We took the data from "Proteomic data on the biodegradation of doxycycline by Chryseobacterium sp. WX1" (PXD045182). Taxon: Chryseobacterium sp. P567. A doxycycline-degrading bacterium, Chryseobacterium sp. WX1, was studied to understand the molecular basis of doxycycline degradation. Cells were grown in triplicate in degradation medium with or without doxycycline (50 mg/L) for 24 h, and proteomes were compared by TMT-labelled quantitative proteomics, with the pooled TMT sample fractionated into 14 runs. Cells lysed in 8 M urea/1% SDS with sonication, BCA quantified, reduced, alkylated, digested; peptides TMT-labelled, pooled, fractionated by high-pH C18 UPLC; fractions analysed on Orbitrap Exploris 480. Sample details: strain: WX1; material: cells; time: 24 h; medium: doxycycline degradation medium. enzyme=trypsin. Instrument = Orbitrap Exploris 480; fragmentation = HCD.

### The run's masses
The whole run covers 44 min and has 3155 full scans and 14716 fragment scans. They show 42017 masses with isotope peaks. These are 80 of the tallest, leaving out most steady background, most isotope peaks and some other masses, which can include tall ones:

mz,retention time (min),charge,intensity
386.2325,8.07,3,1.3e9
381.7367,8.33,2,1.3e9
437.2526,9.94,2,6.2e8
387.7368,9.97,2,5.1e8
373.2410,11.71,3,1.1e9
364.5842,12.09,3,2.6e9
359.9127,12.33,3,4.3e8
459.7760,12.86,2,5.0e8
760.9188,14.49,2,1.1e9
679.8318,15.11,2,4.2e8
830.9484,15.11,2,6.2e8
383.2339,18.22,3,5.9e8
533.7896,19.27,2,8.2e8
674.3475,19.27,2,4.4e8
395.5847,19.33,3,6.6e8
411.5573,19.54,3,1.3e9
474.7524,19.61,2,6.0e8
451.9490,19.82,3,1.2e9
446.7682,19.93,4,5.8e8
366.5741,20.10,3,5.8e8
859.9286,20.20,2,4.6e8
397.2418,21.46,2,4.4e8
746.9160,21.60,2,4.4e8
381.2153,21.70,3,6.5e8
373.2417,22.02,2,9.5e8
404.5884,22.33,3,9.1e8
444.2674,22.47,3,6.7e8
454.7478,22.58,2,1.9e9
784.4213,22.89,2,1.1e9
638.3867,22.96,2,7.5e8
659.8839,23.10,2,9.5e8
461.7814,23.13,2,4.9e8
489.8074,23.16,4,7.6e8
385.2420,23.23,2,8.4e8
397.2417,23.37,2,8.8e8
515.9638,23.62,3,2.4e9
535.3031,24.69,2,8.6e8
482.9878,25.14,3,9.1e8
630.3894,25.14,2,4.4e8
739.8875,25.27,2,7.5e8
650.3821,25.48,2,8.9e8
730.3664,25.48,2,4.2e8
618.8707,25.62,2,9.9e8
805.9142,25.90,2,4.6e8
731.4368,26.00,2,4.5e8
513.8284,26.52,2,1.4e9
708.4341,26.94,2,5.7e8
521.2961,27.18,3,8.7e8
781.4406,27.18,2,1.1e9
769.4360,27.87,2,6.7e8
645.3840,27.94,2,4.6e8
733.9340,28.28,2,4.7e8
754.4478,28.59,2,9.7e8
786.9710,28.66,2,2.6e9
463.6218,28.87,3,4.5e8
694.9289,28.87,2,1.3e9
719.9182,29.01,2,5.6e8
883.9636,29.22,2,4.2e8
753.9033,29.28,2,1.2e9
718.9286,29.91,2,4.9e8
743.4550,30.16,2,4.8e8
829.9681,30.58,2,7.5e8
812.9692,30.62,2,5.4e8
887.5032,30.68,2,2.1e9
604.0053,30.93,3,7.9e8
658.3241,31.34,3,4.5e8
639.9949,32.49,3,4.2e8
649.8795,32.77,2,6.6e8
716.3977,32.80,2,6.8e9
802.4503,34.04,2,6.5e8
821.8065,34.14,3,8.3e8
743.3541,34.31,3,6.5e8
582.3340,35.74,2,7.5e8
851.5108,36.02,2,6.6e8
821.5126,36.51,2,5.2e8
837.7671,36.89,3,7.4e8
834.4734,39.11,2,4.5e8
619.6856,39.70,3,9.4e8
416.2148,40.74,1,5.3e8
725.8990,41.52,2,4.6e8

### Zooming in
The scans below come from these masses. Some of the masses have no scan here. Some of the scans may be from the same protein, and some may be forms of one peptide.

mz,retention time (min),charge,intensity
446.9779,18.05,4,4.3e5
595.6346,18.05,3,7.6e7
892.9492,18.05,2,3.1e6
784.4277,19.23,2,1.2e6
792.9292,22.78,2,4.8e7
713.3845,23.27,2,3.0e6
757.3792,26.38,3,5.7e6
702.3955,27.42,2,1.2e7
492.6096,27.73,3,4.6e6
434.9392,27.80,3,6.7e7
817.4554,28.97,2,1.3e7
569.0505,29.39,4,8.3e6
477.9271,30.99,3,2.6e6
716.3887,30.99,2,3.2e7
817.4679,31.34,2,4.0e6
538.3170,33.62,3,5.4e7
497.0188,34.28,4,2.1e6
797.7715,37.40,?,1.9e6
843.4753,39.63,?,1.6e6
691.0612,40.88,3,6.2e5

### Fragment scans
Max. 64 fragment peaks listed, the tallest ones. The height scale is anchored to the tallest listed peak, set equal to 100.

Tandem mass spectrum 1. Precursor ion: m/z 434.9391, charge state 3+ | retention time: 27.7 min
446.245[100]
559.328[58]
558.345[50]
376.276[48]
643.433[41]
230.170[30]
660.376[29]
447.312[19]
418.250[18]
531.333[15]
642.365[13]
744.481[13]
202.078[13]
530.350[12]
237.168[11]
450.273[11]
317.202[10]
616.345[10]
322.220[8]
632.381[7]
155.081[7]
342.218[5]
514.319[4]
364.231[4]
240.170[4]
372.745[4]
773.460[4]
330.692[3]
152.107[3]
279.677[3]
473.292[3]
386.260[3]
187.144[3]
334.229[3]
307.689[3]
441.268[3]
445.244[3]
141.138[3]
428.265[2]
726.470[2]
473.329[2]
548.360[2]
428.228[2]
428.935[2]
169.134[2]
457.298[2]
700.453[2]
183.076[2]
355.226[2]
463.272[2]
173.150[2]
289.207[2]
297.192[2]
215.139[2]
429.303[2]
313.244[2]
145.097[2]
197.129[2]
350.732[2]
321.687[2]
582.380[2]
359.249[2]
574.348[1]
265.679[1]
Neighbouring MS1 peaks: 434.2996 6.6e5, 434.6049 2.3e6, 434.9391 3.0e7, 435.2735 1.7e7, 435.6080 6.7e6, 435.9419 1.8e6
Sequences that fit:
- [+229.1629]-SELTLT[-18.0106]AK[+229.1629] (probable, 90%)
Annotated peaks:
- internal T[-18.0106]A, 155.08
- internal LT[-18.0106]-CO, 169.13
- internal LT-CO, 187.14
- internal LT[-18.0106], 197.13
- internal LT, 215.14
- tag ion, 230.17
- y3^2, 265.68
- a1, 289.21
- b1, 317.20
- y4^2, 322.22
- y1-NH3, 359.25
- y5-NH3^2, 364.23
- y5^2, 372.75
- y1, 376.28
- a2, 418.25
- parent-H2O^3, 428.94
- y2-H2O, 429.30
- b2, 446.25
- y2, 447.31
- y3, 530.35
- a3, 531.33
- b3, 559.33
- a4, 632.38
- b4-H2O, 642.37
- y4, 643.43
- b4, 660.38
- y5-H2O, 726.47
- y5, 744.48
- b5, 773.46

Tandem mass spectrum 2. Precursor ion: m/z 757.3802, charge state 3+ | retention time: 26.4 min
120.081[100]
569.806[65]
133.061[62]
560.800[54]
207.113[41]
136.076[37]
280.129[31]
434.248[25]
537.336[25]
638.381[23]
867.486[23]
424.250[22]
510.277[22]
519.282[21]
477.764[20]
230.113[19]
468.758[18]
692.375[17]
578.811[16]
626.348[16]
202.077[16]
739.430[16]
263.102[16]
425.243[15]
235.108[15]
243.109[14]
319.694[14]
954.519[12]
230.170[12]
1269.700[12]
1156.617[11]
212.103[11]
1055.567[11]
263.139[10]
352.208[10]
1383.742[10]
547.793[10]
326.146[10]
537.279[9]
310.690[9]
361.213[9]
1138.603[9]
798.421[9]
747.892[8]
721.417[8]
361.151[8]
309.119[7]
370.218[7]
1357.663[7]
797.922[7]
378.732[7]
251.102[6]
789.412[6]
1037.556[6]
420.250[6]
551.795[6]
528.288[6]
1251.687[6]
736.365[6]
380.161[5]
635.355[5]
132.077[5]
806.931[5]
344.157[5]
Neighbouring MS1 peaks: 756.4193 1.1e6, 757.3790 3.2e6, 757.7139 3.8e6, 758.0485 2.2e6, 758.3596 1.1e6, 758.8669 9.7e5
Sequences that fit:
- [+229.1629]-GHLTTQSTTLNQTQYSFN (secure, 99%)
Annotated peaks:
- imm. F, 120.08
- y1, 133.06
- imm. Y, 136.08
- internal SF-CO, 207.11
- internal TQ-H2O, 212.10
- internal TQ, 230.11
- tag ion, 230.17
- internal SF, 235.11
- internal NQ, 243.11
- internal YS, 251.10
- y2-NH3, 263.10
- y2, 280.13
- b4-H2O^2, 310.69
- b4^2, 319.69
- internal NQT-H2O, 326.15
- internal NQT, 344.16
- b5-H2O^2, 361.21
- b5^2, 370.22
- b2, 424.25
- b6-H2O^2, 425.24
- b6^2, 434.25
- b7-H2O^2, 468.76
- b7^2, 477.76
- b8-H2O^2, 519.28
- b8^2, 528.29
- b3, 537.34
- b9-H2O^2, 569.81
- b9^2, 578.81
- b10-H2O^2, 626.35
- b10^2, 635.36
- b4, 638.38
- b11^2, 692.38
- b5-H2O, 721.42
- b5, 739.43
- b12-NH3^2, 747.89
- b13-H2O^2, 797.92
- b13-NH3^2, 798.42
- b13^2, 806.93
- b6, 867.49
- b7, 954.52
- b8-H2O, 1037.56
- b8, 1055.57
- b9-H2O, 1138.60
- b9, 1156.62
- b10-H2O, 1251.69
- b10, 1269.70
- b11, 1383.74

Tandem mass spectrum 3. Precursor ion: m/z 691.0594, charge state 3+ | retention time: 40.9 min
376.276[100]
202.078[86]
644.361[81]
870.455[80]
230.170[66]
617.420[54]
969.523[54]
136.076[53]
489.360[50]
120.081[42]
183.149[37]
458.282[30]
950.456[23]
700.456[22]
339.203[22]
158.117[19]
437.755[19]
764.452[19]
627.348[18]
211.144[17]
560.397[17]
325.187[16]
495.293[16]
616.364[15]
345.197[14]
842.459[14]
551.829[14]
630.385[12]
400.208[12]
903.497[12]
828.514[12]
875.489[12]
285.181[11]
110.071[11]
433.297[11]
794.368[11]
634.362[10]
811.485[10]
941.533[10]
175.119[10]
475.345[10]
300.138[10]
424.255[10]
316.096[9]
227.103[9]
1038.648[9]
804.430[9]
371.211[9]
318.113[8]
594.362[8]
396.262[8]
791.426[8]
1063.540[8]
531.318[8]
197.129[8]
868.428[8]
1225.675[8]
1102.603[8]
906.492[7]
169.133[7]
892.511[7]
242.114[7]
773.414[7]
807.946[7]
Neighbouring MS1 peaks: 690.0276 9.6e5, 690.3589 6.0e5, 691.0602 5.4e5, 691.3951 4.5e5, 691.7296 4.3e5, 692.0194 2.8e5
Sequences that fit:
- [+229.1629]-DLWPEVPIQM[+15.9949]GAIK[+229.1629] (secure, 99%)
Annotated peaks:
- internal VP-CO, 169.13
- internal PI-CO, 183.15
- internal VP, 197.13
- internal PI, 211.14
- internal PE, 227.10
- tag ion, 230.17
- internal PIQ, 339.20
- b1, 345.20
- y1, 376.28
- b2, 458.28
- y2, 489.36
- y8^2, 551.83
- y3, 560.40
- a3, 616.36
- y4, 617.42
- b3, 644.36
- y5-CH4SO, 700.46
- y5, 764.45
- y6-CH4SO, 828.51
- a5, 842.46
- b5, 870.46
- y6-NH3, 875.49
- y6, 892.51
- a6, 941.53
- b6, 969.52
- y8-CH4SO, 1038.65

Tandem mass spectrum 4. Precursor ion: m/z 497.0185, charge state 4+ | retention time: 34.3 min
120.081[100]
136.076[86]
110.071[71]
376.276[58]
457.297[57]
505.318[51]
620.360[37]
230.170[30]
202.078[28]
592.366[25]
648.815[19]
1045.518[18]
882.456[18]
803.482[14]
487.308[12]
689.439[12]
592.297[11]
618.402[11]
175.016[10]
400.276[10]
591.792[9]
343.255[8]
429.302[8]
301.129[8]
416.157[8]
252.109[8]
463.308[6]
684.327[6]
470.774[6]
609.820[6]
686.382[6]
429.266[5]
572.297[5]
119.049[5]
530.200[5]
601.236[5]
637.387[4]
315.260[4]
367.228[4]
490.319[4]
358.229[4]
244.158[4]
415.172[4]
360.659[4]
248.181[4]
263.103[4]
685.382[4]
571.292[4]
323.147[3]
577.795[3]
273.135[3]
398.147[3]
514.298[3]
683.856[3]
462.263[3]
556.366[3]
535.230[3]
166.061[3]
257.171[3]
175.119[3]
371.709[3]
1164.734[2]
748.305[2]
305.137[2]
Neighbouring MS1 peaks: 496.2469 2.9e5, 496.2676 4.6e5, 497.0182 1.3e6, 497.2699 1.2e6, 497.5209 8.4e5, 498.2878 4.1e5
Sequences that fit:
- [+229.1629]-IGGYFDYHNALEK[+229.1629] (secure, 99%)
Annotated peaks:
- imm. H, 110.07
- imm. F, 120.08
- imm. Y, 136.08
- tag ion, 230.17
- y2-H2O^2, 244.16
- internal HN, 252.11
- internal FD, 263.10
- internal YH-CO, 273.14
- internal YH, 301.13
- a1, 315.26
- internal HNA, 323.15
- b1, 343.26
- y1, 376.28
- b2, 400.28
- internal YHN, 415.17
- internal DYH, 416.16
- a3, 429.30
- b3, 457.30
- y6-NH3^2, 462.26
- y6^2, 470.77
- y2-H2O, 487.31
- y2, 505.32
- internal DYHN, 530.20
- b8^2, 591.79
- b8^2 iso1, 592.30
- a4, 592.37
- y8^2, 609.82
- y3, 618.40
- b4, 620.36
- b9^2, 648.82
- b10^2, 684.33
- y4, 689.44
- y5, 803.48
- b6, 882.46
- b7, 1045.52

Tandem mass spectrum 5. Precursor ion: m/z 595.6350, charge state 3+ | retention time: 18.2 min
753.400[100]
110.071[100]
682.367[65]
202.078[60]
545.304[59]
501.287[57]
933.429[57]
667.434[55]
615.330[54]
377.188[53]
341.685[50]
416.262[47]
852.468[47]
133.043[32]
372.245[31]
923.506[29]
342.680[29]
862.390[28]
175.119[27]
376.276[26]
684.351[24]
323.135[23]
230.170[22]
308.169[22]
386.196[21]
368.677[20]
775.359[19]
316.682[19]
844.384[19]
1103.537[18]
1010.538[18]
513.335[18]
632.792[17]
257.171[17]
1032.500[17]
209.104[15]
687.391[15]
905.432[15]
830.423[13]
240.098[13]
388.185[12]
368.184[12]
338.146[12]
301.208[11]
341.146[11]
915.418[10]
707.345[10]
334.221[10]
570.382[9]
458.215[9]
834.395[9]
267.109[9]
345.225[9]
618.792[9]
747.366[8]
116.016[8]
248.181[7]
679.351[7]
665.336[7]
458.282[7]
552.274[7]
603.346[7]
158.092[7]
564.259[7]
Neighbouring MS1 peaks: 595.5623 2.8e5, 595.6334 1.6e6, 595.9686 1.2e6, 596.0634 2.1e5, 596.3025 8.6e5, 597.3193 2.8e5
Sequences that fit:
- [+229.1629]-AAENC[+57.0215]SAVAHEAGLR (secure, 99%)
Annotated peaks:
- imm. H, 110.07
- imm. C(cam), 133.04
- y1-NH3, 158.09
- y1, 175.12
- internal AH, 209.10
- tag ion, 230.17
- internal HE, 267.11
- b1, 301.21
- internal AHE, 338.15
- y6^2, 341.69
- y3, 345.23
- b2, 372.25
- y4, 416.26
- b3, 501.29
- y5, 545.30
- b4, 615.33
- y6-NH3, 665.34
- y6, 682.37
- a5, 747.37
- y7, 753.40
- b5, 775.36
- a6, 834.40
- b6-H2O, 844.38
- y8, 852.47
- b6, 862.39
- a7, 905.43
- b7-H2O, 915.42
- y9, 923.51
- b7, 933.43
- y10, 1010.54
- b8, 1032.50
- b9, 1103.54

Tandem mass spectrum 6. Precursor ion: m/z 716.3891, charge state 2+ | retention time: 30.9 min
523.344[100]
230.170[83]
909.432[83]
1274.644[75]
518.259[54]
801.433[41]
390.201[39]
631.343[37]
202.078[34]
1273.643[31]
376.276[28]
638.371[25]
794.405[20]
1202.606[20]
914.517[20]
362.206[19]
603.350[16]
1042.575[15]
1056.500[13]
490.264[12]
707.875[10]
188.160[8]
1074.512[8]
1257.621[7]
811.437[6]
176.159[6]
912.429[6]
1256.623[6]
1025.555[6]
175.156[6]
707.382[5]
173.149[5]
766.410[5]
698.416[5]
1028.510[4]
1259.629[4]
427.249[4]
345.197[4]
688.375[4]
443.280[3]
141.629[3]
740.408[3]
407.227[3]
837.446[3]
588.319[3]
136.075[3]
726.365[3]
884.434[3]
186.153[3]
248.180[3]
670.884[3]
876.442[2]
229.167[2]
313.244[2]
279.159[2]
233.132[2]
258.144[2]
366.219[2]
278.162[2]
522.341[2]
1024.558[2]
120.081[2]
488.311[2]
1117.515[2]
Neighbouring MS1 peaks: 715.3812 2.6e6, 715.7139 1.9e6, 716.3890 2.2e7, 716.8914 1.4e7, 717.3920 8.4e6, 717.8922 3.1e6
Sequences that fit:
- [+229.1629]-C[+57.0215]QIYDFK[+229.1629] (secure, 99%)
Annotated peaks:
- imm. F, 120.08
- imm. Y, 136.08
- tag ion, 230.17
- a1, 362.21
- y1, 376.28
- b1, 390.20
- a2, 490.26
- b2, 518.26
- y2, 523.34
- a3, 603.35
- b3, 631.34
- y3, 638.37
- parent-H2O^2, 707.38
- parent-NH3^2, 707.88
- a4, 766.41
- b4, 794.41
- y4, 801.43
- b5, 909.43
- y5, 914.52
- y6-H2O, 1024.56
- y6-NH3, 1025.56
- a6, 1028.51
- y6, 1042.58
- b6, 1056.50

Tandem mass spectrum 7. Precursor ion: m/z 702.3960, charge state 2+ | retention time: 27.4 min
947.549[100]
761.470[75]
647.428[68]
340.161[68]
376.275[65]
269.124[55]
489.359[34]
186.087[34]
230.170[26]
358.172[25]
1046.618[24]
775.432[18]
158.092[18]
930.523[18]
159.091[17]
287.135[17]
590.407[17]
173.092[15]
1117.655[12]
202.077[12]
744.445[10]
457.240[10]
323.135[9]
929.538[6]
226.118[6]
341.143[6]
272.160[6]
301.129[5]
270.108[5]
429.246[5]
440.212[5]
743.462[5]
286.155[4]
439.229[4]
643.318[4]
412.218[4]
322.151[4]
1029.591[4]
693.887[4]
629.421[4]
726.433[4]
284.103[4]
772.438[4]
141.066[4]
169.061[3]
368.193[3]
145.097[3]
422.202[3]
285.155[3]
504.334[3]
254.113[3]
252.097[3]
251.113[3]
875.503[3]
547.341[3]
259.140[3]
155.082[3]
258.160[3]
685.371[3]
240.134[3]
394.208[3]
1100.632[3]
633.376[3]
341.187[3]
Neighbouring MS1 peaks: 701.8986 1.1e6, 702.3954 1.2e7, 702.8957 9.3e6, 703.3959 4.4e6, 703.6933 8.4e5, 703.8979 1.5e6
Sequences that fit:
- NATAVWNGTIK[+229.1629] (secure, 99%)
Annotated peaks:
- internal AT-CO, 145.10
- internal AT-H2O, 155.08
- a2, 158.09
- imm. W, 159.09
- b2-NH3, 169.06
- internal AT, 173.09
- b2, 186.09
- tag ion, 230.17
- internal VW-CO, 258.16
- a3, 259.14
- b3-H2O, 269.12
- b3-NH3, 270.11
- internal TAV, 272.16
- internal VW, 286.16
- b3, 287.14
- internal WN, 301.13
- b4-H2O, 340.16
- b4-NH3, 341.14
- b4, 358.17
- y1, 376.28
- a5, 429.25
- b5-H2O, 439.23
- b5-NH3, 440.21
- b5, 457.24
- y2, 489.36
- y3, 590.41
- y4-H2O, 629.42
- b6, 643.32
- y4, 647.43
- parent-NH3^2, 693.89
- y5-H2O, 743.46
- y5-NH3, 744.45
- y5, 761.47
- y6-H2O, 929.54
- y6-NH3, 930.52
- y6, 947.55
- y7-NH3, 1029.59
- y7, 1046.62
- y8-NH3, 1100.63
- y8, 1117.66

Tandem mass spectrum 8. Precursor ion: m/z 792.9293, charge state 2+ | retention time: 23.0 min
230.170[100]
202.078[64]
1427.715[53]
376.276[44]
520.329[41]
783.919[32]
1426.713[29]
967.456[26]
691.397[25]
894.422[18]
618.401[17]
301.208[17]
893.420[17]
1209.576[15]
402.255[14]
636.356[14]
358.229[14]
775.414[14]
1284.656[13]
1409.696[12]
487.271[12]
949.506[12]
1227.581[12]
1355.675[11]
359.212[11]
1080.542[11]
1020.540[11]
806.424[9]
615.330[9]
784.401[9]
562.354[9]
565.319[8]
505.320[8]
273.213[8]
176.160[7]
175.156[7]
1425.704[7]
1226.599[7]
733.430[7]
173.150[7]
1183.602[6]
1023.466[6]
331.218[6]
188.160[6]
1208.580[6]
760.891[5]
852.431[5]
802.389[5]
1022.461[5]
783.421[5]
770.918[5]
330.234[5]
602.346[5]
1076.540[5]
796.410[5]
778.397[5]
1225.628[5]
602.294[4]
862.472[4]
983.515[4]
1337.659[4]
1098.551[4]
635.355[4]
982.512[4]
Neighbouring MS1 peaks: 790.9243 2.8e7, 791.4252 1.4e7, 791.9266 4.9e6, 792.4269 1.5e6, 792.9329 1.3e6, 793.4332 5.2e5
Sequences that fit: no peptide assigned

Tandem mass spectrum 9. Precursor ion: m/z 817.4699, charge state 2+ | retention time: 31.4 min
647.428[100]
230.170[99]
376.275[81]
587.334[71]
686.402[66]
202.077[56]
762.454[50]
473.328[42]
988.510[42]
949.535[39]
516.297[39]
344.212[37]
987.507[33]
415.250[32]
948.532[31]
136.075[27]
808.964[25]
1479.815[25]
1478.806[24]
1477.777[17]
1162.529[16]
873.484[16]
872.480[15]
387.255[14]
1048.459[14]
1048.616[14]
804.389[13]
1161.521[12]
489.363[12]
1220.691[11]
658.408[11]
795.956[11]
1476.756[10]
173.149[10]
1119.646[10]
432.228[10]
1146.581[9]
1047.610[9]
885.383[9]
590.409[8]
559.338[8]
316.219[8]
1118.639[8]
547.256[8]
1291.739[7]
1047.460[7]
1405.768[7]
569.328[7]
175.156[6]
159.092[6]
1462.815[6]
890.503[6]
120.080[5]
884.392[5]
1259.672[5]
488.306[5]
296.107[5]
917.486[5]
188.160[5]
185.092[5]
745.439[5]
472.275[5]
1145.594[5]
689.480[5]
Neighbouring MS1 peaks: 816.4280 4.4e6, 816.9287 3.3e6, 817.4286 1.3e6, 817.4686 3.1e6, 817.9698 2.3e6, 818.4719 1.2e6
Against scan 7, the neutral mass is about 230.15 Da heavier. Shared peaks include scan 7's y1, y2, y3 and y4.
Sequences that fit:
- [+229.1629]-NATAVWN[+0.9840]GTIK[+229.1629] (secure, 99%)
Annotated peaks:
- imm. W, 159.09
- tag ion, 230.17
- a1, 316.22
- b1, 344.21
- y1, 376.28
- a2, 387.26
- b2, 415.25
- a3, 488.31
- y2, 489.36
- b3, 516.30
- a4, 559.34
- b4-H2O, 569.33
- b4, 587.33
- y3, 590.41
- y4, 647.43
- a5, 658.41
- b5, 686.40
- y5, 762.45
- b6, 872.48
- b6 iso1, 873.48
- y6, 948.53
- b7, 987.51
- b7 iso1, 988.51
- y7, 1047.61
- y8, 1118.64
- y8 iso1, 1119.65

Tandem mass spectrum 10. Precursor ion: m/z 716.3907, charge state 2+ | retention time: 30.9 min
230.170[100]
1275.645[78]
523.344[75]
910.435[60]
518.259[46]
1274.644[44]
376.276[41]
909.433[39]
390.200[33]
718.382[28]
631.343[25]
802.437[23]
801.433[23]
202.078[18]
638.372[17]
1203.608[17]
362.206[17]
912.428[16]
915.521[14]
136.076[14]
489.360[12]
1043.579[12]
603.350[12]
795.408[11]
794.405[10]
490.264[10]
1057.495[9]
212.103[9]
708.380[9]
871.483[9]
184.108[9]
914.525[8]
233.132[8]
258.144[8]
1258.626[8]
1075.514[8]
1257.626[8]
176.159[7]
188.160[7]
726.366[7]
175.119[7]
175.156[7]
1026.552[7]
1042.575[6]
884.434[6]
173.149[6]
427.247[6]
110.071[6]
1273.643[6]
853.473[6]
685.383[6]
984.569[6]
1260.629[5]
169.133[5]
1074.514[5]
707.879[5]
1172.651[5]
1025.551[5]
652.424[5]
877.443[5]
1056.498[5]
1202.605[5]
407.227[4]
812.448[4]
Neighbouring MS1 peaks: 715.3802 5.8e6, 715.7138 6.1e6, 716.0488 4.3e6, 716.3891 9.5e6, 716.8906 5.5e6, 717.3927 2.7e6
The same precursor as scan 6 and at about the same time. Shared peaks include that scan's b5, b6, y1, y2, y3, y4, y5 and y6.
Sequences that fit:
- [+229.1629]-C[+57.0215]QIYDFK[+229.1629] (secure, 99%)
Annotated peaks:
- imm. Y, 136.08
- tag ion, 230.17
- a1, 362.21
- y1, 376.28
- b1, 390.20
- a2, 490.26
- b2, 518.26
- y2, 523.34
- a3, 603.35
- b3, 631.34
- y3, 638.37
- parent-NH3^2, 707.88
- b4, 794.41
- y4, 801.43
- y4 iso1, 802.44
- b5, 909.43
- y5, 914.53
- y6-NH3, 1025.55
- y6, 1042.58
- b6, 1056.50

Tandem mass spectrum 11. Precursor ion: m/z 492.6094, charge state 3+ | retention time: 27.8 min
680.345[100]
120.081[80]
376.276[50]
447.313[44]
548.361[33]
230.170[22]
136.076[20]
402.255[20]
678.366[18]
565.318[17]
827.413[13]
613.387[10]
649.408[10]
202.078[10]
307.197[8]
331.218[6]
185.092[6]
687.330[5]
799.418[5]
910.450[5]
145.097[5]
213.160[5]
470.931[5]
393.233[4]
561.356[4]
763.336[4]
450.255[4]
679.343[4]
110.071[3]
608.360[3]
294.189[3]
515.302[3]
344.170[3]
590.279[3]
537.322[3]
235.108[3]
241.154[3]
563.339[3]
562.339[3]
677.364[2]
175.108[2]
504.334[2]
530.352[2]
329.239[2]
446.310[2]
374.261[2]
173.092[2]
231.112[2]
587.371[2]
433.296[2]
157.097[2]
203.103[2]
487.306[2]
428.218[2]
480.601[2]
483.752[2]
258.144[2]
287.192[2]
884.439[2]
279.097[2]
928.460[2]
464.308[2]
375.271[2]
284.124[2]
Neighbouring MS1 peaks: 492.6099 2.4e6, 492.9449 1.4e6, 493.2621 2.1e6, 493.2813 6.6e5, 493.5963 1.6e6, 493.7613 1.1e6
Sequences that fit:
- [+229.1629]-TAYDFTTAK[+229.1629] (secure, 99%)
Annotated peaks:
- imm. F, 120.08
- imm. Y, 136.08
- internal TA-CO, 145.10
- internal TA, 173.09
- internal TT-CO, 175.11
- internal TT-H2O, 185.09
- internal TT, 203.10
- tag ion, 230.17
- internal AY, 235.11
- internal YD, 279.10
- b1, 331.22
- a2, 374.26
- y1, 376.28
- b2, 402.26
- y2, 447.31
- y3-H2O, 530.35
- a3, 537.32
- y3, 548.36
- b3, 565.32
- y4, 649.41
- b4, 680.35
- a5, 799.42
- b5, 827.41
- b6-H2O, 910.45
- b6, 928.46

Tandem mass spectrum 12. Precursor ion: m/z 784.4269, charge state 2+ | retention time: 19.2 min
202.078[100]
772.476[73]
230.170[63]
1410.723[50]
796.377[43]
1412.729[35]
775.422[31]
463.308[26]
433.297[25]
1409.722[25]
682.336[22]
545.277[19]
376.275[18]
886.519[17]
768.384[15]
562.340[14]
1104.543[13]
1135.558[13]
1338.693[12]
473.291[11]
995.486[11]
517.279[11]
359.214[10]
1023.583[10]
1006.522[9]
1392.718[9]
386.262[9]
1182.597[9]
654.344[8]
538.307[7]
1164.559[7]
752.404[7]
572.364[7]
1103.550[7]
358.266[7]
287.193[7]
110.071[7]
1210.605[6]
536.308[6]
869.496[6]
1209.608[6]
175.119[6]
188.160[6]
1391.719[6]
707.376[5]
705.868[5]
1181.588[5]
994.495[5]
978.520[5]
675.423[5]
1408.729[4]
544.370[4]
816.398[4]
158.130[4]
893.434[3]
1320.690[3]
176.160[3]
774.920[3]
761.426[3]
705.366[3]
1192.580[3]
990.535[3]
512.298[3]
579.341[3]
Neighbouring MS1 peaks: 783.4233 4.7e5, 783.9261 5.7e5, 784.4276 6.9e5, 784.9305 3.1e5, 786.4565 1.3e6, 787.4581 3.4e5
Sequences that fit:
- [+229.1629]-EGEHNPLEGK[+229.1629] (secure, 99%)
Annotated peaks:
- imm. H, 110.07
- tag ion, 230.17
- y1-H2O, 358.27
- b1, 359.21
- y1, 376.28
- y2, 433.30
- y7^2, 512.30
- a3, 517.28
- b3, 545.28
- y3, 562.34
- a4, 654.34
- y4, 675.42
- b4, 682.34
- a5, 768.38
- y5, 772.48
- parent-H2O^2, 775.42
- b5, 796.38
- y6-NH3, 869.50
- y6, 886.52
- b6, 893.43
- a7, 978.52
- b7, 1006.52
- y7, 1023.58
- b8, 1135.56
- b9, 1192.58

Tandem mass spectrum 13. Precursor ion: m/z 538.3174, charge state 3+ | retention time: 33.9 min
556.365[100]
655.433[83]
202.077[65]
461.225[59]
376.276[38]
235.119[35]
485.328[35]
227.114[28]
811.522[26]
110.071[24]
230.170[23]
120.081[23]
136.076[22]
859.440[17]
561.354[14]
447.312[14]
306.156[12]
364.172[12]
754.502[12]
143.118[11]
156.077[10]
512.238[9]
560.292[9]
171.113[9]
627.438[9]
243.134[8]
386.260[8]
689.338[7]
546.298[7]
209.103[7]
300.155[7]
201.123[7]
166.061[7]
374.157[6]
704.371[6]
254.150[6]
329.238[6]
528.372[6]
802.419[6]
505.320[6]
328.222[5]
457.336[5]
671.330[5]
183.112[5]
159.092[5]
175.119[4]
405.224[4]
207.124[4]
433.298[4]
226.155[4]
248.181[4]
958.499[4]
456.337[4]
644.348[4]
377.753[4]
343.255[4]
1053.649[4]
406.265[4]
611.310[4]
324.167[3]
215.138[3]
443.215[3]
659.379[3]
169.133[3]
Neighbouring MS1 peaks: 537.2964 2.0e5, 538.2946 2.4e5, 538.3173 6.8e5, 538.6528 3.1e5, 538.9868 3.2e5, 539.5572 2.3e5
Sequences that fit:
- [+229.1629]-VGVAVVGLEVPHAH (secure, 99%)
Annotated peaks:
- imm. H, 110.07
- internal VA-CO, 143.12
- y1, 156.08
- internal VA, 171.11
- internal PH-CO, 207.12
- y2-H2O, 209.10
- internal LE-CO, 215.14
- y2, 227.11
- tag ion, 230.17
- internal PH, 235.12
- internal LE, 243.13
- internal GLE, 300.16
- internal PHA, 306.16
- b1, 329.24
- y3, 364.17
- b2, 386.26
- internal VPHA, 405.22
- y4-H2O, 443.22
- a3, 457.34
- y4, 461.23
- b3, 485.33
- a4, 528.37
- b4, 556.37
- y5, 560.29
- a5, 627.44
- b5, 655.43
- y6-H2O, 671.33
- y6, 689.34
- b6, 754.50
- y7, 802.42
- b7, 811.52
- y8, 859.44
- b9, 1053.65

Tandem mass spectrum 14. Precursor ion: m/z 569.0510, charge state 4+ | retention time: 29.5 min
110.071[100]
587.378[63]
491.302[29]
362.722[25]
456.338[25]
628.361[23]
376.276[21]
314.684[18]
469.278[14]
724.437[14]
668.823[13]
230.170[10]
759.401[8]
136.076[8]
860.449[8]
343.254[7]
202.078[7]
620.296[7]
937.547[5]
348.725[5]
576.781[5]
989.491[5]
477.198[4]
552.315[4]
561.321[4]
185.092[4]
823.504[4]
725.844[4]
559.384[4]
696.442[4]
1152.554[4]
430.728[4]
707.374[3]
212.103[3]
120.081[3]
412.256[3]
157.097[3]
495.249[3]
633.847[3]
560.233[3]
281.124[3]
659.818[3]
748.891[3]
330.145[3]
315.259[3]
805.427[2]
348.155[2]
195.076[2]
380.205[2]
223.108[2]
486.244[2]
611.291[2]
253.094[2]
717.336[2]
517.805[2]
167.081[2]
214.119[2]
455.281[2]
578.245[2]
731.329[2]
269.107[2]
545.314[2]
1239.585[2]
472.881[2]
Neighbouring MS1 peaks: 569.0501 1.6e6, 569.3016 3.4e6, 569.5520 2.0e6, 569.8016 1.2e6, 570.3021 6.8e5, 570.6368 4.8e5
Sequences that fit:
- [+229.1629]-ILMHVNPSYETMHDK[+229.1629] (secure, 99%)
Annotated peaks:
- imm. H, 110.07
- imm. Y, 136.08
- internal PS-CO, 157.10
- internal PS-H2O, 167.08
- internal PS, 185.09
- internal NP, 212.10
- internal VN, 214.12
- tag ion, 230.17
- internal HD, 253.09
- internal MH, 269.11
- y3^2, 314.68
- a1, 315.26
- internal PSY-H2O, 330.15
- b1, 343.25
- internal PSY, 348.16
- b4^2, 362.72
- y1, 376.28
- y4^2, 380.21
- b5^2, 412.26
- y5^2, 430.73
- b2, 456.34
- b6^2, 469.28
- internal PSYE, 477.20
- y6-H2O^2, 486.24
- y2, 491.30
- y6^2, 495.25
- b7^2, 517.81
- b8-H2O^2, 552.32
- a3, 559.38
- b8^2, 561.32
- y7^2, 576.78
- internal PSYET, 578.25
- b3, 587.38
- y8-H2O^2, 611.29
- y8^2, 620.30
- y3, 628.36
- b9-H2O^2, 633.85
- y9-H2O^2, 659.82
- y9^2, 668.82
- a4, 696.44
- b10^2, 707.37
- y10-NH3^2, 717.34
- b4, 724.44
- y10^2, 725.84
- b11-H2O^2, 748.89
- y4, 759.40
- b5, 823.50
- y5, 860.45
- b6, 937.55
- y6, 989.49
- y7, 1152.55
- y8, 1239.59

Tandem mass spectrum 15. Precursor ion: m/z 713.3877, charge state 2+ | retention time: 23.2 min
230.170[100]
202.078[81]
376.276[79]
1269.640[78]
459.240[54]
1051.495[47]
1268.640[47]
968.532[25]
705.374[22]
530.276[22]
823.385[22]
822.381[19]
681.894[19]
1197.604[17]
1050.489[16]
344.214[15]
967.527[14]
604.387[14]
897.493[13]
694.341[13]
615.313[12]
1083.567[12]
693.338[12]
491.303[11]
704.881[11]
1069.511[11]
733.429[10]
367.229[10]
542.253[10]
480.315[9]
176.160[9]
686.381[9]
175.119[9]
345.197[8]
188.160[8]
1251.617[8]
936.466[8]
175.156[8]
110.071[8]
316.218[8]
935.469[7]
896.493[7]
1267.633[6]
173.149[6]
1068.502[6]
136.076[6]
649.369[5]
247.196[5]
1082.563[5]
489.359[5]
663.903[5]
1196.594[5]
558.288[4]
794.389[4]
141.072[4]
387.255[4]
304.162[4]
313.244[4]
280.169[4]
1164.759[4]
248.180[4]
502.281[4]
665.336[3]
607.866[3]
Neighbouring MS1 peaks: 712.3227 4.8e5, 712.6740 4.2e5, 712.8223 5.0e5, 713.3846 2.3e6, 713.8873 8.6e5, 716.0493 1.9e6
Sequences that fit:
- [+229.1629]-NDAYELDK[+229.1629] (secure, 99%)
Annotated peaks:
- imm. Y, 136.08
- tag ion, 230.17
- a1, 316.22
- b1, 344.21
- y1, 376.28
- b2, 459.24
- y2, 491.30
- a3, 502.28
- b3, 530.28
- y3, 604.39
- b4, 693.34
- parent-NH3^2, 704.88
- y4, 733.43
- a5, 794.39
- b5, 822.38
- y5, 896.49
- b6, 935.47
- b6 iso1, 936.47
- y6, 967.53
- b7, 1050.49
- y7, 1082.56

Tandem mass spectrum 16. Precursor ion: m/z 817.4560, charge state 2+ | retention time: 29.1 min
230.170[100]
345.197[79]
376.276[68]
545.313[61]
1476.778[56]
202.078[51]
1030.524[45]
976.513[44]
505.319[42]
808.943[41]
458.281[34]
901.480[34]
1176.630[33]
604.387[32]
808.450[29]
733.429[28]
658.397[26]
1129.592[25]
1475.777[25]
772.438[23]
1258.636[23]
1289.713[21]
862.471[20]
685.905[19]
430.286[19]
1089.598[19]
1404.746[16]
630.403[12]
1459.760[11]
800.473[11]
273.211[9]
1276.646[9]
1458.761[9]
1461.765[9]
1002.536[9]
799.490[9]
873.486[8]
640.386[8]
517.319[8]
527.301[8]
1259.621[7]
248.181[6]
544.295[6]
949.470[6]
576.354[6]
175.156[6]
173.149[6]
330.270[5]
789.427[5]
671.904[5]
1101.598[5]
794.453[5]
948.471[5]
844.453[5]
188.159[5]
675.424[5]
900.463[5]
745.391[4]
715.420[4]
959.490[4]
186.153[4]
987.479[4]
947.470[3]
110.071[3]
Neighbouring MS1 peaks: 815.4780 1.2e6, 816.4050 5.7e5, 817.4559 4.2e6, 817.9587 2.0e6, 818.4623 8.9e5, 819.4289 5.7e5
Sequences that fit:
- [+229.1629]-DLSINEEVEK[+229.1629] (secure, 99%)
Annotated peaks:
- tag ion, 230.17
- b1, 345.20
- y1, 376.28
- a2, 430.29
- b2, 458.28
- y2, 505.32
- a3, 517.32
- b3-H2O, 527.30
- b3, 545.31
- y3, 604.39
- a4, 630.40
- b4-H2O, 640.39
- b4, 658.40
- y4-H2O, 715.42
- y4, 733.43
- b5, 772.44
- parent-H2O^2, 808.45
- parent-NH3^2, 808.94
- y5-H2O, 844.45
- y5, 862.47
- a6, 873.49
- b6, 901.48
- y6-NH3, 959.49
- y6, 976.51
- a7, 1002.54
- b7, 1030.52
- y7, 1089.60
- a8, 1101.60
- b8, 1129.59
- y8, 1176.63
- b9, 1258.64
- y9, 1289.71

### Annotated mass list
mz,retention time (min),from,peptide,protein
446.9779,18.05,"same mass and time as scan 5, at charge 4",[+229.1629]-AAENC[+57.0215]SAVAHEAGLR,rpsK
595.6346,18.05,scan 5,[+229.1629]-AAENC[+57.0215]SAVAHEAGLR,rpsK
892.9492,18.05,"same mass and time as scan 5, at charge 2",[+229.1629]-AAENC[+57.0215]SAVAHEAGLR,rpsK
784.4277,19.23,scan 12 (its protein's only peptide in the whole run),[+229.1629]-EGEHNPLEGK[+229.1629],Flavodoxin family protein (A0A411DPJ9) (rests on one peptide)
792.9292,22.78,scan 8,unassigned,-
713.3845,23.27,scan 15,[+229.1629]-NDAYELDK[+229.1629],ABC transporter permease (A0A411DSS9)
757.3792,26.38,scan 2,[+229.1629]-GHLTTQSTTLNQTQYSFN,OsmC family peroxiredoxin (A0A411DRE4)
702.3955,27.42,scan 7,NATAVWNGTIK[+229.1629],OsmC family peroxiredoxin (A0A411DRE4)
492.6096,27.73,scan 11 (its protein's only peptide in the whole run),[+229.1629]-TAYDFTTAK[+229.1629],panB (rests on one peptide)
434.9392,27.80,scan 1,[+229.1629]-SELTLT[-18.0106]AK[+229.1629],OsmC family peroxiredoxin (A0A411DRE4)
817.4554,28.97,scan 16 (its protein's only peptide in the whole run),[+229.1629]-DLSINEEVEK[+229.1629],uvrB (rests on one peptide)
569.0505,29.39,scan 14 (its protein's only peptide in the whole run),[+229.1629]-ILMHVNPSYETMHDK[+229.1629],folP (rests on one peptide)
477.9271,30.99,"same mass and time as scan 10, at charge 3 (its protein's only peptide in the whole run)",[+229.1629]-C[+57.0215]QIYDFK[+229.1629],dnaX (rests on one peptide)
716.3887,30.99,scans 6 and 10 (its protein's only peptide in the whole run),[+229.1629]-C[+57.0215]QIYDFK[+229.1629],dnaX (rests on one peptide)
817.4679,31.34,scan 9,[+229.1629]-NATAVWN[+0.9840]GTIK[+229.1629],OsmC family peroxiredoxin (A0A411DRE4)
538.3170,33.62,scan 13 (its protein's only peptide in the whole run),[+229.1629]-VGVAVVGLEVPHAH,HIT family protein (A0A411DSL3) (rests on one peptide)
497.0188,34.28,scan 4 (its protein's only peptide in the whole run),[+229.1629]-IGGYFDYHNALEK[+229.1629],Aminotransferase class I/II-fold pyridoxal phosphate-dependent enzyme (A0A411DT26) (rests on one peptide)
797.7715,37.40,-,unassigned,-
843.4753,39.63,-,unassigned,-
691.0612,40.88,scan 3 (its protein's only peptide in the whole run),[+229.1629]-DLWPEVPIQM[+15.9949]GAIK[+229.1629],Glycosyltransferase WbuB (A0A411DQU2) (rests on one peptide)

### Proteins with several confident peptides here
- Scans 1, 2, 7 and 9: 3 peptides of OsmC family peroxiredoxin (EU348_17860, A0A411DRE4, Chryseobacterium indologenes). These scans cover residues 4-14, 18-35 and 94-101 of its 139 residues.